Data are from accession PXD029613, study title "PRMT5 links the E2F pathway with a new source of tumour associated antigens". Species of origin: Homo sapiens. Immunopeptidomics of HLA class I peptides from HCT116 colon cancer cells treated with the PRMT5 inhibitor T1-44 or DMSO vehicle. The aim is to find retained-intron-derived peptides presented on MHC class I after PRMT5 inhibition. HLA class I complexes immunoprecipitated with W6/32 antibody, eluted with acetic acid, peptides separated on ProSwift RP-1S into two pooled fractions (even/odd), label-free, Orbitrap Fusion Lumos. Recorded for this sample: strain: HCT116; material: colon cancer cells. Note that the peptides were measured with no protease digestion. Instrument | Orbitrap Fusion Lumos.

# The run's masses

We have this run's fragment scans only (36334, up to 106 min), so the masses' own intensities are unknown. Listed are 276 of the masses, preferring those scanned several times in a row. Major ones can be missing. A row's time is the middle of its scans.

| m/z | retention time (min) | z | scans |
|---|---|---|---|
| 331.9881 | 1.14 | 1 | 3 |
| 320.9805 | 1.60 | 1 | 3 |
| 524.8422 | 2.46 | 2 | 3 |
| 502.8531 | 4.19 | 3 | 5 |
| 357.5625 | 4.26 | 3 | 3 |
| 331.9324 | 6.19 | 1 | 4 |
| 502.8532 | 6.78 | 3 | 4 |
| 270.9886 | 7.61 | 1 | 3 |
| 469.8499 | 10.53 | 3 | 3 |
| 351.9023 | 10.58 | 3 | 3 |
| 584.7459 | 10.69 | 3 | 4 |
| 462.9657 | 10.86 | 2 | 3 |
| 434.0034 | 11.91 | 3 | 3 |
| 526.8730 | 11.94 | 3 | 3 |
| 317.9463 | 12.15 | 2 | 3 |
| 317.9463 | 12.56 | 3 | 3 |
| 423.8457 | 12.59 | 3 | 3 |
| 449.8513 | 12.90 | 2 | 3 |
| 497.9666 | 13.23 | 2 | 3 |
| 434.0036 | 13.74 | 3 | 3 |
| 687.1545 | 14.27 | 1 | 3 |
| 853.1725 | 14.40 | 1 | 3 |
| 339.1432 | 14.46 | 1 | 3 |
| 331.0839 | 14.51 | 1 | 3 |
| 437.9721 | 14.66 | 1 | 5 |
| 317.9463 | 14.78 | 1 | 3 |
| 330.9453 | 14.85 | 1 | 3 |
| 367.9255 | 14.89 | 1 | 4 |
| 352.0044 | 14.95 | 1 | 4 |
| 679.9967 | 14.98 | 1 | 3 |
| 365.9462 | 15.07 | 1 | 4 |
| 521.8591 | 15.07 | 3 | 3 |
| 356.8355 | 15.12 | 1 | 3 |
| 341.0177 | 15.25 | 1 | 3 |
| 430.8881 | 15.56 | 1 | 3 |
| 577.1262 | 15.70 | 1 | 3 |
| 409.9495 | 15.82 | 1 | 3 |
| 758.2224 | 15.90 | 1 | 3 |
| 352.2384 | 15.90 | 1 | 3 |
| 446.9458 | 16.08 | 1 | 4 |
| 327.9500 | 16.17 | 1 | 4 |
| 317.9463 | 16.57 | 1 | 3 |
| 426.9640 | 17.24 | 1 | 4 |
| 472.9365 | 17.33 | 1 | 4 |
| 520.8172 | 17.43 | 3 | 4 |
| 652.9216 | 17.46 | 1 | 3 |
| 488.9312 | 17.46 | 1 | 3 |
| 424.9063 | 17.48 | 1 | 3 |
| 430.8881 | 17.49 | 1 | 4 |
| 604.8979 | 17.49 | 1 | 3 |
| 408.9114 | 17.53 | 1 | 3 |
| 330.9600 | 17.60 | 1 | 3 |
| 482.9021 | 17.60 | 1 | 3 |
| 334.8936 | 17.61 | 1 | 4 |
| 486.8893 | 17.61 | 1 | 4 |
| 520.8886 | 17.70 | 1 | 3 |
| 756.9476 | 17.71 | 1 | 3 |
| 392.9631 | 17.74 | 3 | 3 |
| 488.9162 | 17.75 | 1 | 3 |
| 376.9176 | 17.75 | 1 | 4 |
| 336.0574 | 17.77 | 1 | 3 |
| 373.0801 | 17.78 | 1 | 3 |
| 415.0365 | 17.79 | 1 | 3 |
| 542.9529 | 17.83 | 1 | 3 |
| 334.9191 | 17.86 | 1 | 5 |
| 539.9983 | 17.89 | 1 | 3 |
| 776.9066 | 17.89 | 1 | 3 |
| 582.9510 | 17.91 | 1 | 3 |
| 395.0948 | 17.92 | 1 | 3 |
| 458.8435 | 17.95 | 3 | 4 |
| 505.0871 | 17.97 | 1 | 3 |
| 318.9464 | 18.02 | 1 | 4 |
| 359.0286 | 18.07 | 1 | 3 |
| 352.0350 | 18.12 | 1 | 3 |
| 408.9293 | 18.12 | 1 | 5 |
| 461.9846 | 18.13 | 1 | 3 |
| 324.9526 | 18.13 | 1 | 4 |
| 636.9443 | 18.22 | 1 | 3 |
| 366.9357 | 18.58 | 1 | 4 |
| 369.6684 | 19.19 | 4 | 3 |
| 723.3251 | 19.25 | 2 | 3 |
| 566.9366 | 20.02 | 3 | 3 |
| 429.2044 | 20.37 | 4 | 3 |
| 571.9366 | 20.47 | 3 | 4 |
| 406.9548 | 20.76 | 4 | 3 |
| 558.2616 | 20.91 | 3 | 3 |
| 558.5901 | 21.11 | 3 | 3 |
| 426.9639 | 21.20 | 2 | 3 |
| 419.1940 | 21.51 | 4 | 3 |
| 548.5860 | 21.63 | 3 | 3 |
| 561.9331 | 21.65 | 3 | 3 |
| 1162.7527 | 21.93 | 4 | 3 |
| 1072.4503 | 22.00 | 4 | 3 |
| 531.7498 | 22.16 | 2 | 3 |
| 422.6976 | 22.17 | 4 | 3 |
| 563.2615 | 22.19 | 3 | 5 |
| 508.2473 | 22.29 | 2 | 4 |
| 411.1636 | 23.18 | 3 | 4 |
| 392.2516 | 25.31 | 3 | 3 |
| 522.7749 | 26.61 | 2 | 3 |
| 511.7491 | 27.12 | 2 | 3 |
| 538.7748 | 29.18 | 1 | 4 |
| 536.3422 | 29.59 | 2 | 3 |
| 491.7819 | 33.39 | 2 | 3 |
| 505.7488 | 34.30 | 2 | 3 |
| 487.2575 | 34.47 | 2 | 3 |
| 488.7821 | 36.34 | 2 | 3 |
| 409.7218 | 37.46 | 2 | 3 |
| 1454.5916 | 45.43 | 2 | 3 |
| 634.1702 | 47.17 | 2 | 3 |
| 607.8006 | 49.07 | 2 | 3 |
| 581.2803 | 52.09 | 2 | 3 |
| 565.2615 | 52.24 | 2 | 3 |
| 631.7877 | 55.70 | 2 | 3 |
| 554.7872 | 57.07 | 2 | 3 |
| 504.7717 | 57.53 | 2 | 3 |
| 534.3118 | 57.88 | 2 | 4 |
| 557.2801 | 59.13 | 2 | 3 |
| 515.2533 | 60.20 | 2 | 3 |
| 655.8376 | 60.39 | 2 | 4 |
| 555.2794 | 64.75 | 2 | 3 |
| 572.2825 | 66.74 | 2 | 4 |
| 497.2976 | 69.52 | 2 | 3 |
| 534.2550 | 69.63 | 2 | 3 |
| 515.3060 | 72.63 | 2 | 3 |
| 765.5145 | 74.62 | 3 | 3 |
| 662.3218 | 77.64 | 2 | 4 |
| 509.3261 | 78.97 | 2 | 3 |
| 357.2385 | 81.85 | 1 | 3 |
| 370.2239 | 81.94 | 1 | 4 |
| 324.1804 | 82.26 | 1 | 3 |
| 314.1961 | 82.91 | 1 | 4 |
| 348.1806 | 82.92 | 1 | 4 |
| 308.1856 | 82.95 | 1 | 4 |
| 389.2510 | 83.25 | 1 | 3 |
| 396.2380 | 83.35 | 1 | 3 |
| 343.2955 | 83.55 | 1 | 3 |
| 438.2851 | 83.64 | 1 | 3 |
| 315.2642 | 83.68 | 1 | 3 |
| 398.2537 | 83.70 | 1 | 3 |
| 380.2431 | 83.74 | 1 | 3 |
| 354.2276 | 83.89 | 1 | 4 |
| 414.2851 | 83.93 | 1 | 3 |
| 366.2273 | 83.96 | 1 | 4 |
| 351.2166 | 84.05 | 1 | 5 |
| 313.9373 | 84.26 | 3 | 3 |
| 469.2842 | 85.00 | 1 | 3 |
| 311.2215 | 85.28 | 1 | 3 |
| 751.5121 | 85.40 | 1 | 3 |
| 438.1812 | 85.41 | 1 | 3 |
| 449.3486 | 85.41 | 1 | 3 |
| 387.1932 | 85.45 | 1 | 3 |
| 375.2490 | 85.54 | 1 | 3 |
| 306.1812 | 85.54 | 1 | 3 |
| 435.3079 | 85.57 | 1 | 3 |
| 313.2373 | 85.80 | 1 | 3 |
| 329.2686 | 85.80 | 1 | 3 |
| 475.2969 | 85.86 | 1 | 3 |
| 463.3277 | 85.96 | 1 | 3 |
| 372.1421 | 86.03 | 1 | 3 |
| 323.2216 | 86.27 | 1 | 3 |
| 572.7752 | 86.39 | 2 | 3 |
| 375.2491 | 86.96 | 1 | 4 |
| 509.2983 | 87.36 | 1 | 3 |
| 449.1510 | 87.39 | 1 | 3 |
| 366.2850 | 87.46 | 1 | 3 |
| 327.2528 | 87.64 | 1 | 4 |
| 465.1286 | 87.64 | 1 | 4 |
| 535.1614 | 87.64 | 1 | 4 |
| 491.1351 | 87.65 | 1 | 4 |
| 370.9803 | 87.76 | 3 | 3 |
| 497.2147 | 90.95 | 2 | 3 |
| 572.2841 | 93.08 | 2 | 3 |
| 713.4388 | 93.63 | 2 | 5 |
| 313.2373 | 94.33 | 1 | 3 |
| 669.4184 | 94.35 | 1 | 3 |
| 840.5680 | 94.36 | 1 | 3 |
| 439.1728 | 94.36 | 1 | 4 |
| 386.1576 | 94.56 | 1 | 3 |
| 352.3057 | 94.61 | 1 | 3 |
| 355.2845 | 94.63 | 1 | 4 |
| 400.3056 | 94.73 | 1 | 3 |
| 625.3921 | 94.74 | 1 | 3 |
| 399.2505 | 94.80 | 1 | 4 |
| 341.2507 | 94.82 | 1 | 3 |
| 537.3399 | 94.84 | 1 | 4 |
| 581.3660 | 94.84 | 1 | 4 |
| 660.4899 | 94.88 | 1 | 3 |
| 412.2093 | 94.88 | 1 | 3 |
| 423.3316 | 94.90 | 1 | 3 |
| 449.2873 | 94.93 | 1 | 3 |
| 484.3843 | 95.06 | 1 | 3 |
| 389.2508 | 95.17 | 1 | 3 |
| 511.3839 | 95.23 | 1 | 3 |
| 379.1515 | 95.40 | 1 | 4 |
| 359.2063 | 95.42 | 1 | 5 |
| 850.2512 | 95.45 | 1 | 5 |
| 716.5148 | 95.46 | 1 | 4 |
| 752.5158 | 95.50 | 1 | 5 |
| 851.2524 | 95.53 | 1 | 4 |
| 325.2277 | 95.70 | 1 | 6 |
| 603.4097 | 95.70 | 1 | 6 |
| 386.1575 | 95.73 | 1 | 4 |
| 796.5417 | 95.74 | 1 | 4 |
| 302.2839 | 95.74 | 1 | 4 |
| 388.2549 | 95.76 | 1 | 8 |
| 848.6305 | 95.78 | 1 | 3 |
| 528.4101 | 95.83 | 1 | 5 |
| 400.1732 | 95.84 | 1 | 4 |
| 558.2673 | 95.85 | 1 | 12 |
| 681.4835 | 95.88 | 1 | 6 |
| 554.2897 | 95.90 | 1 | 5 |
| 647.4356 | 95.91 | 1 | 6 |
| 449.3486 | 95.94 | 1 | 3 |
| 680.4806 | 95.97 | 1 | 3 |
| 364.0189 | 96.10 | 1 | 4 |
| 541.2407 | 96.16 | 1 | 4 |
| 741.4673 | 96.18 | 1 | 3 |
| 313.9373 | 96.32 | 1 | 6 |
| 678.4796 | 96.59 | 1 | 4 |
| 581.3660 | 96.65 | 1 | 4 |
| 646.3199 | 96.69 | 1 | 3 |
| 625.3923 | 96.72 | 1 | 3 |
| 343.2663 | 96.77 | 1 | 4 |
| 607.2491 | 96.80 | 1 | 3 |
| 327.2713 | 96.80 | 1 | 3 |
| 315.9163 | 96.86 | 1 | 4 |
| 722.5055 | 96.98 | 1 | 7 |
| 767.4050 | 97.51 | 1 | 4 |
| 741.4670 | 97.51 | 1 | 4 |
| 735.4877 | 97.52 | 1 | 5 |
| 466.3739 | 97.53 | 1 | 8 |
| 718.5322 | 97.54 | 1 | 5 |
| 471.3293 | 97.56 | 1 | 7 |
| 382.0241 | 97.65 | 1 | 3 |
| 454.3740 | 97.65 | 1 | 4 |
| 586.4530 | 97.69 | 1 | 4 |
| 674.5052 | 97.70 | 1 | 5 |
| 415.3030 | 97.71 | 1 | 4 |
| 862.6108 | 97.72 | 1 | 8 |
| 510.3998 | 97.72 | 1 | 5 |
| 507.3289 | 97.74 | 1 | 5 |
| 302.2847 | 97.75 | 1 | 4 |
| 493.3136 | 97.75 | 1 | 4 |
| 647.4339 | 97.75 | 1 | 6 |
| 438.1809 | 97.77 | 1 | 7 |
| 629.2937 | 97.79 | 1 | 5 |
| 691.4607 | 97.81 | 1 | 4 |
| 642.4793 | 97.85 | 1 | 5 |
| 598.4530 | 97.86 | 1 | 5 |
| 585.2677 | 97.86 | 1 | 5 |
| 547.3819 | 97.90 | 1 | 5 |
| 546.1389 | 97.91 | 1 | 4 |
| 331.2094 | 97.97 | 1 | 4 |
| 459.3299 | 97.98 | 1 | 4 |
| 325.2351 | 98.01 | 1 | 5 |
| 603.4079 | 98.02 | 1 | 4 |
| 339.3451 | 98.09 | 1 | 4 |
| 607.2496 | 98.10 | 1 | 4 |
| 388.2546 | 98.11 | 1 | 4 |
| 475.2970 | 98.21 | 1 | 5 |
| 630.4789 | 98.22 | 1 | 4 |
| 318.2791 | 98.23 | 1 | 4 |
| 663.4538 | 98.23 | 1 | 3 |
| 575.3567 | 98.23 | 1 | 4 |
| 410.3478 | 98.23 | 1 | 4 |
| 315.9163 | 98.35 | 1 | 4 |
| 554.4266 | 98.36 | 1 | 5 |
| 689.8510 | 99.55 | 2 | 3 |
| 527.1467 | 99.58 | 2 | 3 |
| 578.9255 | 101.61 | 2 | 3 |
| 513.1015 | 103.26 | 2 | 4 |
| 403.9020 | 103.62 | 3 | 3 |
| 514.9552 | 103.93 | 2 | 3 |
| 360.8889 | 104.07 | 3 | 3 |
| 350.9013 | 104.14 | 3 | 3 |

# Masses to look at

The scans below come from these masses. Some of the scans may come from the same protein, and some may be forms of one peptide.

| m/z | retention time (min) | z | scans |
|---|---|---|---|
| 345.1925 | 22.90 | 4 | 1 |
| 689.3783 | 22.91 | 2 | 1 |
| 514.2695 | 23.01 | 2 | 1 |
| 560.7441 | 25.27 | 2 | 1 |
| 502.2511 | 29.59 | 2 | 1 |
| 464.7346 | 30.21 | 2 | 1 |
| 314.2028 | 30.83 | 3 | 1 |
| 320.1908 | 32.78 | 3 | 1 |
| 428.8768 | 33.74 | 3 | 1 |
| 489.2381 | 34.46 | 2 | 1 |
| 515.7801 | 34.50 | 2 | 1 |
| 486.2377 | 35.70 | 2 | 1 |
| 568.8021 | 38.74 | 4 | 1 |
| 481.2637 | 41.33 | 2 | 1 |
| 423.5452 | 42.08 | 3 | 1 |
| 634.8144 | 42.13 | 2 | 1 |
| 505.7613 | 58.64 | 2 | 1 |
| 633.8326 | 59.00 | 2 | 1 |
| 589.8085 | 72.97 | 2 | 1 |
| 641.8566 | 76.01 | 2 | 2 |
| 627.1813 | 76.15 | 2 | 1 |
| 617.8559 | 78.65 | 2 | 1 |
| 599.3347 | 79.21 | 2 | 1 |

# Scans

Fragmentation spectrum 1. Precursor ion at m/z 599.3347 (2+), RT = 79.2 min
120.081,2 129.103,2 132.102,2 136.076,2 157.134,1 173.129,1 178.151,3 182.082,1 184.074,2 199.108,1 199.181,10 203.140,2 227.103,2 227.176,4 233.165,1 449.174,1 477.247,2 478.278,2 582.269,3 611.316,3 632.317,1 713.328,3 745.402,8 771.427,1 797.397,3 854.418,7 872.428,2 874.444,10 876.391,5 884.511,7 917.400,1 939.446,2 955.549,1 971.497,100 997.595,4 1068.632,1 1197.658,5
First choice: LLPELRDWGV
Confidence: 0.90
Explained peaks:
int(PE-CO)	199.108
a2	199.181
int(PE)	227.103
b2	227.176
y8-H2O^2+	477.247
int(PELRD)	611.316
y5	632.317
y6	745.402
int(PELRDW)	797.397
y7	874.444
y8	971.497

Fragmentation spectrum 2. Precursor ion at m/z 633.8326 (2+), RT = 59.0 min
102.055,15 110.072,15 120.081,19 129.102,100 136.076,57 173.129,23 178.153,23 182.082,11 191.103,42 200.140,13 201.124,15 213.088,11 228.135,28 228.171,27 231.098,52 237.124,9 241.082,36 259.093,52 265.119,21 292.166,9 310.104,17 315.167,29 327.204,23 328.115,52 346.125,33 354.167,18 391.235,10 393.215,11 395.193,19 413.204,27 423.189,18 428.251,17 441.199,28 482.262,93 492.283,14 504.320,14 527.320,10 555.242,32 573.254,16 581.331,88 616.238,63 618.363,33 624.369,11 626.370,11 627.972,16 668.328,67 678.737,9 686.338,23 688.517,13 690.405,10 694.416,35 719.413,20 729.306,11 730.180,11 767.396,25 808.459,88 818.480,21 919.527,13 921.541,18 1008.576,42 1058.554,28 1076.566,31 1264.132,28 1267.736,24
First choice: EESLNIVKYTA
Confidence: 0.99
Explained peaks:
a1	102.055
immonium Y	136.076
int(SL-CO)	173.129
y2	191.103
int(LN-CO)	200.140
int(SL)	201.124
int(LN)	228.135
int(VK)	228.171
a2	231.098
int(YT-CO)	237.124
b2-H2O	241.082
b2	259.093
int(YT)	265.119
int(KY)	292.166
int(SLN)	315.167
int(NIV)	327.204
b3-H2O	328.115
b3	346.125
y3	354.167
int(VKY)	391.235
int(KYT)	393.215
int(SLNI)	428.251
b4-H2O	441.199
y4	482.262
int(VKYT)	492.283
int(IVKY)	504.320
b5-H2O	555.242
b5	573.254
y5	581.331
b6-H2O	668.328
b6	686.338
y6	694.416
b7-H2O	767.396
y7	808.459
y8	921.541
y9	1008.576
b9-H2O	1058.554
b9	1076.566

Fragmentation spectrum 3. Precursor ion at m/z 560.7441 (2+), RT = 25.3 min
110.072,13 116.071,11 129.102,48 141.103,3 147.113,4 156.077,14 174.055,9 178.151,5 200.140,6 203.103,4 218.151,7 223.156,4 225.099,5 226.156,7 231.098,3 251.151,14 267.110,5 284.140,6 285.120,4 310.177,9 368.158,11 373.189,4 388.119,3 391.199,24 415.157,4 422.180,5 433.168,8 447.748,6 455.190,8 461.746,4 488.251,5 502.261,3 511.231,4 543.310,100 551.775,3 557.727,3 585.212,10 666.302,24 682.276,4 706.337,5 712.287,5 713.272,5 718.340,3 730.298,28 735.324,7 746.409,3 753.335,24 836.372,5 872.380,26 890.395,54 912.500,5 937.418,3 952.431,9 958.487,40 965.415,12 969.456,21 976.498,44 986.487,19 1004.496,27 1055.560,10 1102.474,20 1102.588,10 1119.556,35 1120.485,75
First choice: TEHSPFHEH
Confidence: 0.99
Explained peaks:
immonium H	110.072
y1	156.077
a2	203.103
b2	231.098
y2-H2O	267.110
y2	285.120
b3	368.158
y3	422.180
b4	455.190
int(PFHE)	511.231
y5	666.302
y6-H2O	735.324
y6	753.335
b7	836.372
y7-H2O	872.380
y7	890.395
a8	937.418
b8	965.415
p	1120.485

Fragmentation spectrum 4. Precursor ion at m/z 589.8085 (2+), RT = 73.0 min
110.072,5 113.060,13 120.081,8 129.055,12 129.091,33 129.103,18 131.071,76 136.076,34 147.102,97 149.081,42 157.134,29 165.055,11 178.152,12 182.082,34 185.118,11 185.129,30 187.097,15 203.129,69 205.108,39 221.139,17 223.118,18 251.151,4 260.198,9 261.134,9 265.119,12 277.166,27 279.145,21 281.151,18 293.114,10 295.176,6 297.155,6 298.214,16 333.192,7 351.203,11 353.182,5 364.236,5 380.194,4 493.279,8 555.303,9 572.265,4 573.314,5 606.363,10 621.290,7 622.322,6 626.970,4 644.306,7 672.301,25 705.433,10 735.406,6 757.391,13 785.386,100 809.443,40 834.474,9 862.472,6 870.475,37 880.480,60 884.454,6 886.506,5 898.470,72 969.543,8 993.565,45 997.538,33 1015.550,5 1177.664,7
First choice: YEELHLIVY
Confidence: 0.99
Explained peaks:
immonium H	110.072
immonium Y	136.076
y1	182.082
a2	265.119
y2	281.151
b2	293.114
int(LHL)	364.236
int(ELH)	380.194
int(ELHL)	493.279
a5	644.306
b5	672.301
a6	757.391
b6	785.386
a7	870.475
y7	886.506
b7	898.470
a8	969.543
b8	997.538
y8	1015.550
Likely also present: ALLAGSEYLKL (2+), giving b2 185.129, y2 260.198, b3 298.214, y7 809.443, y8 880.480, y9 993.565

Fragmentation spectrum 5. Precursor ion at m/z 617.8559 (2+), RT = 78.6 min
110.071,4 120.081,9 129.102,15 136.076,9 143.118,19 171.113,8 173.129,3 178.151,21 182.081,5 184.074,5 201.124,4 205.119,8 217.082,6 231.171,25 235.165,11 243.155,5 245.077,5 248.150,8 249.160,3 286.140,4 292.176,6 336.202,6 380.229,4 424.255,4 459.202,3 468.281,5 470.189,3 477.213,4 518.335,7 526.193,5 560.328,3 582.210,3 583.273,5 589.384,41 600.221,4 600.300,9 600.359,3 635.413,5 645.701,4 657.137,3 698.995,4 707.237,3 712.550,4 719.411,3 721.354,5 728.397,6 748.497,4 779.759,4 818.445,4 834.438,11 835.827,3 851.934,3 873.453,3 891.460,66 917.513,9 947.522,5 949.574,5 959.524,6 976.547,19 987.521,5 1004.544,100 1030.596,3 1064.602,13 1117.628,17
First choice: GLDSNLKYILV
Confidence: 0.99
Explained peaks:
immonium Y	136.076
a2	143.118
b2	171.113
y2	231.171
b3	286.140
b5-NH3	470.189
int(LKYI)	518.335
b6-NH3	583.273
b6	600.300
y5	635.413
b7	728.397
y6	748.497
b8-H2O	873.453
b8	891.460
y8	949.574
a9	976.547
b9-NH3	987.521
b9	1004.544
y9	1064.602
b10	1117.628

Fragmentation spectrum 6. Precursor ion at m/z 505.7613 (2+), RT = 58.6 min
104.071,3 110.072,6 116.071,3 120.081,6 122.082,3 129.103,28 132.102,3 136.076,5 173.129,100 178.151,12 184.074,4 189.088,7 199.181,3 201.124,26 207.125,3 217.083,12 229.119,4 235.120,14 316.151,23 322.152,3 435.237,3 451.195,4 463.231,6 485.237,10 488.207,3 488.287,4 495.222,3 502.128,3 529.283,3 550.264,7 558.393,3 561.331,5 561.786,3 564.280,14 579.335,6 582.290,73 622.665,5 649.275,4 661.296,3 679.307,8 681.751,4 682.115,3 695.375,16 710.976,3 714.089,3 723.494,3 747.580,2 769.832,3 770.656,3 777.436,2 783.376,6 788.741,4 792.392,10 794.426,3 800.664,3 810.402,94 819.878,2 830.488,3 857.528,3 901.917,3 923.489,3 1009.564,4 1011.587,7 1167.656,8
First choice: SLDLPHSEL
Confidence: 0.99
Explained peaks:
immonium H	110.072
y1	132.102
a2	173.129
int(SE-CO)	189.088
b2	201.124
int(PH-CO)	207.125
int(SE)	217.083
int(LD)	229.119
int(PH)	235.120
b3	316.151
int(PHS)	322.152
int(LPHS)	435.237
int(PHSE)	451.195
int(DLPH)	463.231
y4	485.237
y5-H2O	564.280
y5	582.290
y6	695.375
y7-H2O	792.392
y7	810.402
y8	923.489

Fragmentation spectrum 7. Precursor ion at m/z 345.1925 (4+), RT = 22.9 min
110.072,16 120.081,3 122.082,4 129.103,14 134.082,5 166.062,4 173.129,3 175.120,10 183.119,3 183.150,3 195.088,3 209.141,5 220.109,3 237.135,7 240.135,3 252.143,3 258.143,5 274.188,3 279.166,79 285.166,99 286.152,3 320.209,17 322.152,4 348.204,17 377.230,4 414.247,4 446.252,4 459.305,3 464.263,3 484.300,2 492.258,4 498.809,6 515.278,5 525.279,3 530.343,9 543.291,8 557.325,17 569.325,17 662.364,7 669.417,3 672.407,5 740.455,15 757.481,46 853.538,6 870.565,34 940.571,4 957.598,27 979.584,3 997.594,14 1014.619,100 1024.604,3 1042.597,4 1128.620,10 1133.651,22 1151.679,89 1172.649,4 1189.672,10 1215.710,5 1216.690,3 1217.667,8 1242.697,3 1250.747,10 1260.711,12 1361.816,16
First choice: REKEFKAKEAAA
Confidence: 0.90
Explained peaks:
immonium F	120.081
b2	286.152
b3	414.247
b4-H2O	525.279
b4	543.291
b9-H2O	1128.620
a10	1189.672
b10	1217.667

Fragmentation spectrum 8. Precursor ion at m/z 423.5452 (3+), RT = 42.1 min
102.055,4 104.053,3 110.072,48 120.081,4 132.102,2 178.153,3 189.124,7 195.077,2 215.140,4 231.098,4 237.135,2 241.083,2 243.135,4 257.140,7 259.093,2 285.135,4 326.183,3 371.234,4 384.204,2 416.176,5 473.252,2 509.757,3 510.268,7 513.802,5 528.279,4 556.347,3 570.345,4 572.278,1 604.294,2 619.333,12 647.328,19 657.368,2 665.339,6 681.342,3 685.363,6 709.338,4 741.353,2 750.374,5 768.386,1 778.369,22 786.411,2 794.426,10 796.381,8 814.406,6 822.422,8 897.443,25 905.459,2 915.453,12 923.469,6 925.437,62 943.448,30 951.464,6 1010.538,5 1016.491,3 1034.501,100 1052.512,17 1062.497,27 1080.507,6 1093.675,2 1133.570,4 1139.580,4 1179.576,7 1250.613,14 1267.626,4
First choice: EEIRHMFHVA
Confidence: 0.99
Explained peaks:
a1	102.055
immonium M	104.053
immonium H	110.072
immonium F	120.081
y2	189.124
int(EI-CO)	215.140
a2	231.098
int(HV)	237.135
b2-H2O	241.083
int(EI)	243.135
int(FH-CO)	257.140
b2	259.093
int(FH)	285.135
y3	326.183
int(FHV)	384.204
int(HMF)	416.176
y4	473.252
b4-H2O	510.268
b4	528.279
int(RHMF)	572.278
y5	604.294
b5-H2O	647.328
b5	665.339
y6	741.353
a6	768.386
b6-H2O	778.369
b6	796.381
a7	915.453
b7-H2O	925.437
b7	943.448
y8	1010.538
a8	1052.512
b8-H2O	1062.497
b8	1080.507
y9	1139.580
b9	1179.576

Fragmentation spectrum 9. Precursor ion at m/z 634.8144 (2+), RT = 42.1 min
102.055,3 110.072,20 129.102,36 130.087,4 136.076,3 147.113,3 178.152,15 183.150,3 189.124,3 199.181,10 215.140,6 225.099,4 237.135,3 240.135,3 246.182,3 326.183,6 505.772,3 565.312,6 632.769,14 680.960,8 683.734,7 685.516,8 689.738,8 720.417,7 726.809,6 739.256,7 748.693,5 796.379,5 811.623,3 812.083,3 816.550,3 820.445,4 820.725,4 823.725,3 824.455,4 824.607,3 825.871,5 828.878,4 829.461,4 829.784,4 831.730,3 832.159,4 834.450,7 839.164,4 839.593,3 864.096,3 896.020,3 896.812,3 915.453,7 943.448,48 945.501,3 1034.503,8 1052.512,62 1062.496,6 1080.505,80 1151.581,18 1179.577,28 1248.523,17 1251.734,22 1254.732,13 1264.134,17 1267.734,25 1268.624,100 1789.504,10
The same neutral mass as scan 8, at another charge and at about the same time. The peaks in common include that scan's b6, b7, b8, b9, y2 and y3.
First choice: EEIRHMFHVA
Confidence: 0.99
Explained peaks:
a1	102.055
immonium H	110.072
y2	189.124
y3	326.183
y8^2+	505.772
b6	796.379
a7	915.453
b7	943.448
a8	1052.512
b8-H2O	1062.496
b8	1080.505
a9	1151.581
b9	1179.577
p	1268.624

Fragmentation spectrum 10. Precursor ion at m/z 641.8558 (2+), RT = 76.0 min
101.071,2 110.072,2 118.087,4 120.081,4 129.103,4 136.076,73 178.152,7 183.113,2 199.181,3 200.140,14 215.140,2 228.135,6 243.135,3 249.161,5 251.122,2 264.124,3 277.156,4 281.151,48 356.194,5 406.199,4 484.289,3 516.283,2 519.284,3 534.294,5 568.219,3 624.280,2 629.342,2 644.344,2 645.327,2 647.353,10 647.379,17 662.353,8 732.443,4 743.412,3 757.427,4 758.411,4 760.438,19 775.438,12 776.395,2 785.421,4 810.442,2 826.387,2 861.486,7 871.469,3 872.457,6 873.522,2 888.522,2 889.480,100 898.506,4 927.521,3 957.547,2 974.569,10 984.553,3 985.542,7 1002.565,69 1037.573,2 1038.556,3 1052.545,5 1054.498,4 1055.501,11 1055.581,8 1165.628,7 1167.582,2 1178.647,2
First choice: NLQKYIEIYV
Confidence: 0.99
Explained peaks:
immonium Q	101.071
y1	118.087
immonium Y	136.076
a2	200.140
int(IE-CO)	215.140
b2	228.135
int(IE)	243.135
int(YI-CO)	249.161
int(YI)	277.156
y2	281.151
b3	356.194
int(YIE)	406.199
b4	484.289
y8-H2O^2+	519.284
int(KYIE)	534.294
b5-H2O	629.342
b5	647.353
a6	732.443
b6-NH3	743.412
b6	760.438
a7	861.486
b7-H2O	871.469
b7-NH3	872.457
b7	889.480
y7	927.521
a8	974.569
b8-H2O	984.553
b8-NH3	985.542
b8	1002.565
y8-H2O	1037.573
y8-NH3	1038.556
y8	1055.581
b9	1165.628

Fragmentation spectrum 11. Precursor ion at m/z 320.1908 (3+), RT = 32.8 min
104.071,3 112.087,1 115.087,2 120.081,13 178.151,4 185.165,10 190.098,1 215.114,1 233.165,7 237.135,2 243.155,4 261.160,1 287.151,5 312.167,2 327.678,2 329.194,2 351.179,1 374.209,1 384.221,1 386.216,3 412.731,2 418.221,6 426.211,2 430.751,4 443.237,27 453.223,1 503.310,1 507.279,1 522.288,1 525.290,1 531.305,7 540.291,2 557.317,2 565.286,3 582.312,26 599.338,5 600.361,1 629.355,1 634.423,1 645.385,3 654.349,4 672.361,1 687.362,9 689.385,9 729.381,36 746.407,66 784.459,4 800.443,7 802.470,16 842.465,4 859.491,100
First choice: VLFRGGPRG
Confidence: 0.99
Explained peaks:
immonium R-NH3	112.087
immonium F	120.081
a2	185.165
y2-NH3	215.114
int(LF-CO)	233.165
int(LF)	261.160
y3-NH3	312.167
y3	329.194
y4	386.216
int(FRGG)	418.221
y5-NH3	426.211
y5	443.237
y6-NH3	582.312
y6	599.338
y7-NH3	729.381
y7	746.407
y8-NH3	842.465
y8	859.491

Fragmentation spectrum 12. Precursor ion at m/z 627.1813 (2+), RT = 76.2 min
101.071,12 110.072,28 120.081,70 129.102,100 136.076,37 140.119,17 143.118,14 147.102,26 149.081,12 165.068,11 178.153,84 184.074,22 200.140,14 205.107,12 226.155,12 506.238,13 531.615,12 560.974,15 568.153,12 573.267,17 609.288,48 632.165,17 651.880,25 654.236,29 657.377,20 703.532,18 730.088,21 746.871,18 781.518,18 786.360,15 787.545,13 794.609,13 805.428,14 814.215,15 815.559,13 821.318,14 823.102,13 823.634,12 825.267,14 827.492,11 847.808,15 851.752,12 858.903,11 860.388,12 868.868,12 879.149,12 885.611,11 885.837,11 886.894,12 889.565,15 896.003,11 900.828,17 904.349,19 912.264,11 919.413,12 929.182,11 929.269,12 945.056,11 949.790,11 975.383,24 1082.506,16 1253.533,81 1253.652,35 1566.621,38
First choice: unassigned

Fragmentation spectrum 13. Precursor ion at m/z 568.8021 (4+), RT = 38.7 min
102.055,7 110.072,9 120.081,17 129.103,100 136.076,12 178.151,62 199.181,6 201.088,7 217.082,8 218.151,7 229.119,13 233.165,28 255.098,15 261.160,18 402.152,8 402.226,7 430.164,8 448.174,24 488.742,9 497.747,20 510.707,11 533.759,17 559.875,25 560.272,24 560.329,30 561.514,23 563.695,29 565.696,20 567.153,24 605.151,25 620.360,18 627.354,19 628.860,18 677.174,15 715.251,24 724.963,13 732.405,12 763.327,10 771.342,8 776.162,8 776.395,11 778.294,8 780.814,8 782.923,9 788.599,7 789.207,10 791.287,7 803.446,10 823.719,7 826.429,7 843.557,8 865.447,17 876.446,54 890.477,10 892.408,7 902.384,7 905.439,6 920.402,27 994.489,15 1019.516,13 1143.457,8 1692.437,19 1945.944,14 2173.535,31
First choice: unknown

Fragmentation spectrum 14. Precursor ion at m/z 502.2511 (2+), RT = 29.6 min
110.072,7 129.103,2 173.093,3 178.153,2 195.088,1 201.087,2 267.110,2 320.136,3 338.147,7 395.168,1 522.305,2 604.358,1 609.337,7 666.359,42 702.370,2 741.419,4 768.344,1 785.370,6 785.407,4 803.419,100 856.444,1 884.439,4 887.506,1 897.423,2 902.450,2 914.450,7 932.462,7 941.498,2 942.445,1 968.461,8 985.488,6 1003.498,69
First choice: AEHGSFRVT
Confidence: 0.99
Explained peaks:
immonium H	110.072
a2	173.093
int(HG)	195.088
b2	201.087
int(EH)	267.110
b3-H2O	320.136
b3	338.147
b4	395.168
y4	522.305
y5	609.337
y6	666.359
b7-NH3	768.344
b7	785.370
y7-H2O	785.407
y7	803.419
a8	856.444
b8	884.439
y8-H2O	914.450
y8	932.462
p	1003.498

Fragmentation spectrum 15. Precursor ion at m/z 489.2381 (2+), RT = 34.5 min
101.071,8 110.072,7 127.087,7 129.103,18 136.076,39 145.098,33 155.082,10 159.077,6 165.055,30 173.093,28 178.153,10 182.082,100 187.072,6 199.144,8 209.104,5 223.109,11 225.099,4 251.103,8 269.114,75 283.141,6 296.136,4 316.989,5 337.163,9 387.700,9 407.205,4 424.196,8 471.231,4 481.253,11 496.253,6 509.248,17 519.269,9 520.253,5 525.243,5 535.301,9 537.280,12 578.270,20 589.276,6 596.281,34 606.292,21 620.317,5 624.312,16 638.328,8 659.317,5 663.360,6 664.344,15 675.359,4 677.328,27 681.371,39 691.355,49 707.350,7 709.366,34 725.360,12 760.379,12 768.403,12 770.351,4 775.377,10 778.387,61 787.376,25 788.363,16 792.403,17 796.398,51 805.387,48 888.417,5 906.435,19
First choice: ATQAHSLSY
Confidence: 0.99
Explained peaks:
immonium Q	101.071
immonium H	110.072
immonium Y	136.076
a2	145.098
b2-H2O	155.082
b2	173.093
y1	182.082
int(AH)	209.104
int(HS)	225.099
y2-H2O	251.103
y2	269.114
b3-H2O	283.141
int(AHS)	296.136
int(QAH)	337.163
int(QAHS)	424.196
a5	481.253
b5	509.248
b6-H2O	578.270
b6	596.281
y5	606.292
y6-H2O	659.317
y6	677.328
a7	681.371
b7-H2O	691.355
b7	709.366
a8	768.403
b8-H2O	778.387
y7-H2O	787.376
y7-NH3	788.363
b8	796.398
y7	805.387
y8-H2O	888.417
y8	906.435

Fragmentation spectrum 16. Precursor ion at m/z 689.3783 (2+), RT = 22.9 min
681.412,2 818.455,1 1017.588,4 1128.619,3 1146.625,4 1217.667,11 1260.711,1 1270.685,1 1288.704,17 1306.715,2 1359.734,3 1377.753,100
First choice: REKEFKAKEAAA
Confidence: 0.90
Explained peaks:
b6	818.455
b8	1017.588
b9-H2O	1128.619
b9	1146.625
b10	1217.667
a11	1260.711
b11-H2O	1270.685
b11	1288.704
p	1377.753

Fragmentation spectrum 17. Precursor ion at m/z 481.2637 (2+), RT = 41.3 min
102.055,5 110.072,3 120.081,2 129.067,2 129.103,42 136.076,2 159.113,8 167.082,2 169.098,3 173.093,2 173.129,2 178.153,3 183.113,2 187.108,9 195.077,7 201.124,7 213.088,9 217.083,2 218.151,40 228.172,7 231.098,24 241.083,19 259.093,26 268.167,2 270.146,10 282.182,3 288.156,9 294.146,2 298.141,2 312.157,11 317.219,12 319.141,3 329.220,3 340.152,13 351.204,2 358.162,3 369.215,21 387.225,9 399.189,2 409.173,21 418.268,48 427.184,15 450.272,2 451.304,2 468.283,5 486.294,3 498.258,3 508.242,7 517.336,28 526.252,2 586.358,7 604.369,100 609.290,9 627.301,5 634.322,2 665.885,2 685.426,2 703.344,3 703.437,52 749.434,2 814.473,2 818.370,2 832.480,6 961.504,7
First choice: EEVSVTVKA
Confidence: 0.99
Explained peaks:
a1	102.055
int(VS-CO)	159.113
int(VS-H2O)	169.098
int(VS)	187.108
y2-NH3	201.124
y2	218.151
int(VK)	228.172
a2	231.098
b2-H2O	241.083
b2	259.093
int(SVT-H2O)	270.146
int(SVT)	288.156
y3	317.219
int(TVK)	329.220
b3-H2O	340.152
b3	358.162
int(VSVT)	387.225
y4	418.268
b4-H2O	427.184
y5	517.336
b5-H2O	526.252
y6-H2O	586.358
y6	604.369
b6-H2O	627.301
y7-H2O	685.426
y7	703.437
y8-H2O	814.473
y8	832.480

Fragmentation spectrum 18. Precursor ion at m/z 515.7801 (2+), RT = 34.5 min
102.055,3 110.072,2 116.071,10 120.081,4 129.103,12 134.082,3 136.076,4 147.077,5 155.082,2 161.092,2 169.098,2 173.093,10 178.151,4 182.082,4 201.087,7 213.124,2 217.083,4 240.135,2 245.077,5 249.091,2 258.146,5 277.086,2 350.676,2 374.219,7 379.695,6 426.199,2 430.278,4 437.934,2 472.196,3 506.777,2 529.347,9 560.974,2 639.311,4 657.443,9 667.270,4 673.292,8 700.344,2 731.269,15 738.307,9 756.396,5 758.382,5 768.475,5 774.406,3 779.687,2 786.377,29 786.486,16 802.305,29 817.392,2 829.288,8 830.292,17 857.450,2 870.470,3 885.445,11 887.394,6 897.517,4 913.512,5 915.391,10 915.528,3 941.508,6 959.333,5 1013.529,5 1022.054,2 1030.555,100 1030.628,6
First choice: DEEKVRIAA
Confidence: 0.90
Explained peaks:
immonium E	102.055
y2	161.092
a2	217.083
b2	245.077
y4	430.278
p-H2O^2+	506.777
y5	529.347
y6	657.443
y7-H2O	768.475
y7	786.486
b7	870.470
y8-H2O	897.517
a8	913.512
y8	915.528
b8	941.508
p	1030.555

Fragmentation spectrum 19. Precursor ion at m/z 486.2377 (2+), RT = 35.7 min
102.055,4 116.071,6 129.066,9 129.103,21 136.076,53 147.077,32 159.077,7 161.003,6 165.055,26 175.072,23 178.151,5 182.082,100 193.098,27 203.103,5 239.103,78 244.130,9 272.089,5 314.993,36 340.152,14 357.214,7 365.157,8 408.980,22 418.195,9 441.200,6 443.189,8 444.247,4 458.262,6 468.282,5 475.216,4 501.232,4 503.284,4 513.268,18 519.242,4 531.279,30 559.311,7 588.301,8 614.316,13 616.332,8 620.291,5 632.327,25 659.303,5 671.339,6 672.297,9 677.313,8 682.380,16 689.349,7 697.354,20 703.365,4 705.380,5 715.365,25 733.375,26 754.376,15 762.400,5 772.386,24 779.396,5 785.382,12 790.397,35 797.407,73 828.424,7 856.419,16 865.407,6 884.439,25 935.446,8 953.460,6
First choice: SSDKITTGY
Confidence: 0.99
Explained peaks:
immonium Y	136.076
a2	147.077
int(TG)	159.077
b2	175.072
y1	182.082
int(TT)	203.103
y2	239.103
int(DK)	244.130
b3-H2O	272.089
y3	340.152
int(DKI)	357.214
b4	418.195
y4	441.200
int(SDKI)	444.247
int(DKIT)	458.262
a5	503.284
b5-H2O	513.268
b5	531.279
b6-H2O	614.316
b6	632.327
y6	682.380
a7	705.380
b7-H2O	715.365
b7	733.375
a8	762.400
b8-H2O	772.386
y7-H2O	779.396
b8	790.397
y7	797.407
y8	884.439

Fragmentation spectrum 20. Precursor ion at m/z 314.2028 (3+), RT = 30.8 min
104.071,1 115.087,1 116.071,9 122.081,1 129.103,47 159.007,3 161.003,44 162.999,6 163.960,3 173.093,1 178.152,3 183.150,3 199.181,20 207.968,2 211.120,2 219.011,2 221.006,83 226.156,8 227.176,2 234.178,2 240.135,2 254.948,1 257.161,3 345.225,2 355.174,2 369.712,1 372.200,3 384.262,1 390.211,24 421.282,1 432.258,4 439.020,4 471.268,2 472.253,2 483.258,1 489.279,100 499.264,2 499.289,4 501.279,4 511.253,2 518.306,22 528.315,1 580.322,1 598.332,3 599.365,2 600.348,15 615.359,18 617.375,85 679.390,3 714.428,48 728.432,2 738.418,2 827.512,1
First choice: ILPKGSARV
Confidence: 0.99
Explained peaks:
a2	199.181
int(PK)	226.156
b2	227.176
y2-NH3	257.161
y3	345.225
int(GSAR)	372.200
y4	432.258
y5-H2O	471.268
y5-NH3	472.253
y5	489.279
y6-H2O	599.365
y6-NH3	600.348
y6	617.375
y7	714.428
y8	827.512

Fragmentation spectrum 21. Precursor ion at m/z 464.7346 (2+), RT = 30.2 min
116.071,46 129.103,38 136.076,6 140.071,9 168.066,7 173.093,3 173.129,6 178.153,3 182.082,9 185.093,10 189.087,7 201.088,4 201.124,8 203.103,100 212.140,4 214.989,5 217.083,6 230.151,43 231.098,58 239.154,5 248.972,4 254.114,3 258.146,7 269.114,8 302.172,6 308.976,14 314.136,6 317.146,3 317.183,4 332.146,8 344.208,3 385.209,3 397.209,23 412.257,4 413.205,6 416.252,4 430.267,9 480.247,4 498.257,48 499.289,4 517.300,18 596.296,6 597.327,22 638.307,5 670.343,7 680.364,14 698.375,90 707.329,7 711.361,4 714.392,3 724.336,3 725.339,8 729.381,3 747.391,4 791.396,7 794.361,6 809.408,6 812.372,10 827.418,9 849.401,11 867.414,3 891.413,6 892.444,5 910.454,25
First choice: TETVTKSY
Confidence: 0.99
Explained peaks:
immonium Y	136.076
int(TV-CO)	173.129
y1	182.082
int(TV)	201.124
a2	203.103
int(TK-H2O)	212.140
int(TK)	230.151
b2	231.098
y2	269.114
int(TVT)	302.172
b3-H2O	314.136
int(TKS)	317.183
b3	332.146
y3	397.209
b4-H2O	413.205
int(VTKS)	416.252
int(TVTK)	430.267
y4-H2O	480.247
y4	498.257
y5	597.327
y6-H2O	680.364
y6	698.375
b7-H2O	729.381
b7	747.391
y7-H2O	809.408
y7	827.418

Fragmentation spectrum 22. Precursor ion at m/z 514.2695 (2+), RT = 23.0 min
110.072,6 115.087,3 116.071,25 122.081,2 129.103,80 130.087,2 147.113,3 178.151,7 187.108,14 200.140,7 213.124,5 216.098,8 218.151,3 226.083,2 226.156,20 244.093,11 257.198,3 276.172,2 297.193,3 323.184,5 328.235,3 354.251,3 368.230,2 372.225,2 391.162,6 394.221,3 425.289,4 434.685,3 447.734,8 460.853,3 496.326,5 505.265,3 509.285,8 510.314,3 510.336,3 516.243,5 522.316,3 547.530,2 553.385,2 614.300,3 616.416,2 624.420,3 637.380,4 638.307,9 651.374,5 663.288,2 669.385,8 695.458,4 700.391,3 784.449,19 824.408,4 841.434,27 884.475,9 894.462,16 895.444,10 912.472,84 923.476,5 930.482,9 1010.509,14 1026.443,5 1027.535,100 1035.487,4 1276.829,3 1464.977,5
First choice: NEFKHGKAP
Confidence: 0.99
Explained peaks:
immonium H	110.072
y1	116.071
y2	187.108
int(KA)	200.140
a2	216.098
b2-H2O	226.083
b2	244.093
int(FK)	276.172
y3-H2O	297.193
int(KHG)	323.184
y4	372.225
b3	391.162
int(HGKA)	394.221
b8-H2O^2+	447.734
p-H2O^2+	505.265
y5	509.285
y6	637.380
b5-H2O	638.307
y7	784.449
b7-NH3	824.408
b7	841.434
a8	884.475
b8-H2O	894.462
b8-NH3	895.444
b8	912.472
p	1027.535

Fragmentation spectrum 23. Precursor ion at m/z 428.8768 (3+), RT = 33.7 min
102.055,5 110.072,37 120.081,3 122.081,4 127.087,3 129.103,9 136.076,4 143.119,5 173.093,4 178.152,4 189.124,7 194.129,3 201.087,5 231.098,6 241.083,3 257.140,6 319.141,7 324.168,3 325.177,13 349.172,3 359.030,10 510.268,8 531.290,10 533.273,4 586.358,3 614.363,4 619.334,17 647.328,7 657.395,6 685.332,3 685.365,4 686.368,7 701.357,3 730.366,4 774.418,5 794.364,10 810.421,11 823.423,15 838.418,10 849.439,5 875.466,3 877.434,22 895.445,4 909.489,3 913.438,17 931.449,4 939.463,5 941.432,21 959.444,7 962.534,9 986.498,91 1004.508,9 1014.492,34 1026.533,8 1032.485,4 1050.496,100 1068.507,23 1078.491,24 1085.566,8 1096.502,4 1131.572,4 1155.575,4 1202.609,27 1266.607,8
Relative to scan 9, the neutral mass is about 15.99 Da heavier. Recurring here: that scan's y2. Shifted by that mass: scan 9's b7 to 959.444, b8 to 1096.502.
First choice: EEIRHM(ox)FHVA
Confidence: 0.99
Explained peaks:
a1	102.055
immonium H	110.072
immonium F	120.081
y2	189.124
a2	231.098
b2-H2O	241.083
b5-H2O^2+	324.168
b4-H2O	510.268
b5-H2O	647.328
b6-H2O	794.364
b7-CH4SO	895.445
a7	931.449
b7-H2O	941.432
b7	959.444
y8-CH4SO	962.534
y8	1026.533
a8	1068.507
b8-H2O	1078.491
b8	1096.502
b9-CH4SO	1131.572
y9	1155.575

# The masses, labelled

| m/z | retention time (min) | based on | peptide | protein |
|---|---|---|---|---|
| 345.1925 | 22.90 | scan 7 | REKEFKAKEAAA | ATP6V1G1 |
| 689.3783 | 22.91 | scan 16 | REKEFKAKEAAA | ATP6V1G1 |
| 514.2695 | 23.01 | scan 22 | NEFKHGKAP | DDX5 |
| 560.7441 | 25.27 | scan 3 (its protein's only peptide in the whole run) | TEHSPFHEH | HSPBP1 (rests on one peptide) |
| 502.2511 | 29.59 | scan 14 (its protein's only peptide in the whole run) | AEHGSFRVT | RUBCN (rests on one peptide) |
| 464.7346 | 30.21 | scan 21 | TETVTKSY | CALD1 |
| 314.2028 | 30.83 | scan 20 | ILPKGSARV | EP400 |
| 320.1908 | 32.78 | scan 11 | VLFRGGPRG | SSR1 |
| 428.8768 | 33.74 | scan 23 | EEIRHM(ox)FHVA | ACACA |
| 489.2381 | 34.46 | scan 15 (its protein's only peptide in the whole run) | ATQAHSLSY | RCL1 (rests on one peptide) |
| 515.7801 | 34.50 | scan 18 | DEEKVRIAA | CAPZA1 (or a close relative) |
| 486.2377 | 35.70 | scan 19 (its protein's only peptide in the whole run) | SSDKITTGY | SETDB2 (rests on one peptide) |
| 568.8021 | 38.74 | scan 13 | unknown | - |
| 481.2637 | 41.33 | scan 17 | EEVSVTVKA | CLTC |
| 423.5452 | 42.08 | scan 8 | EEIRHMFHVA | ACACA |
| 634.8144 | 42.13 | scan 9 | EEIRHMFHVA | ACACA |
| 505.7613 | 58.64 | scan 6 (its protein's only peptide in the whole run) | SLDLPHSEL | MAST2 (rests on one peptide) |
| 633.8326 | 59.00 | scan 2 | EESLNIVKYTA | CCZ1 |
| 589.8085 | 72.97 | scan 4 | YEELHLIVY | CCZ1 |
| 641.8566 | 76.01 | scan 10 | NLQKYIEIYV | CLTC |
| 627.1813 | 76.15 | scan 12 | unknown | - |
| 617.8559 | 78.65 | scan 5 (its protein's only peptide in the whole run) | GLDSNLKYILV | MGA (rests on one peptide) |
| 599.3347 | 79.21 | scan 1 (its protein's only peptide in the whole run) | LLPELRDWGV | DUS3L (rests on one peptide) |

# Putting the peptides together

- Scans 2 and 4: 2 peptides of Vacuolar fusion protein CCZ1 homolog (CCZ1, P86791). These scans cover residues 214-224 and 309-317 of its 482 residues.
- Scans 10 and 17: 2 peptides of Clathrin heavy chain 1 (CLTC, Q00610). These scans cover residues 795-804 and 986-994 of its 1675 residues.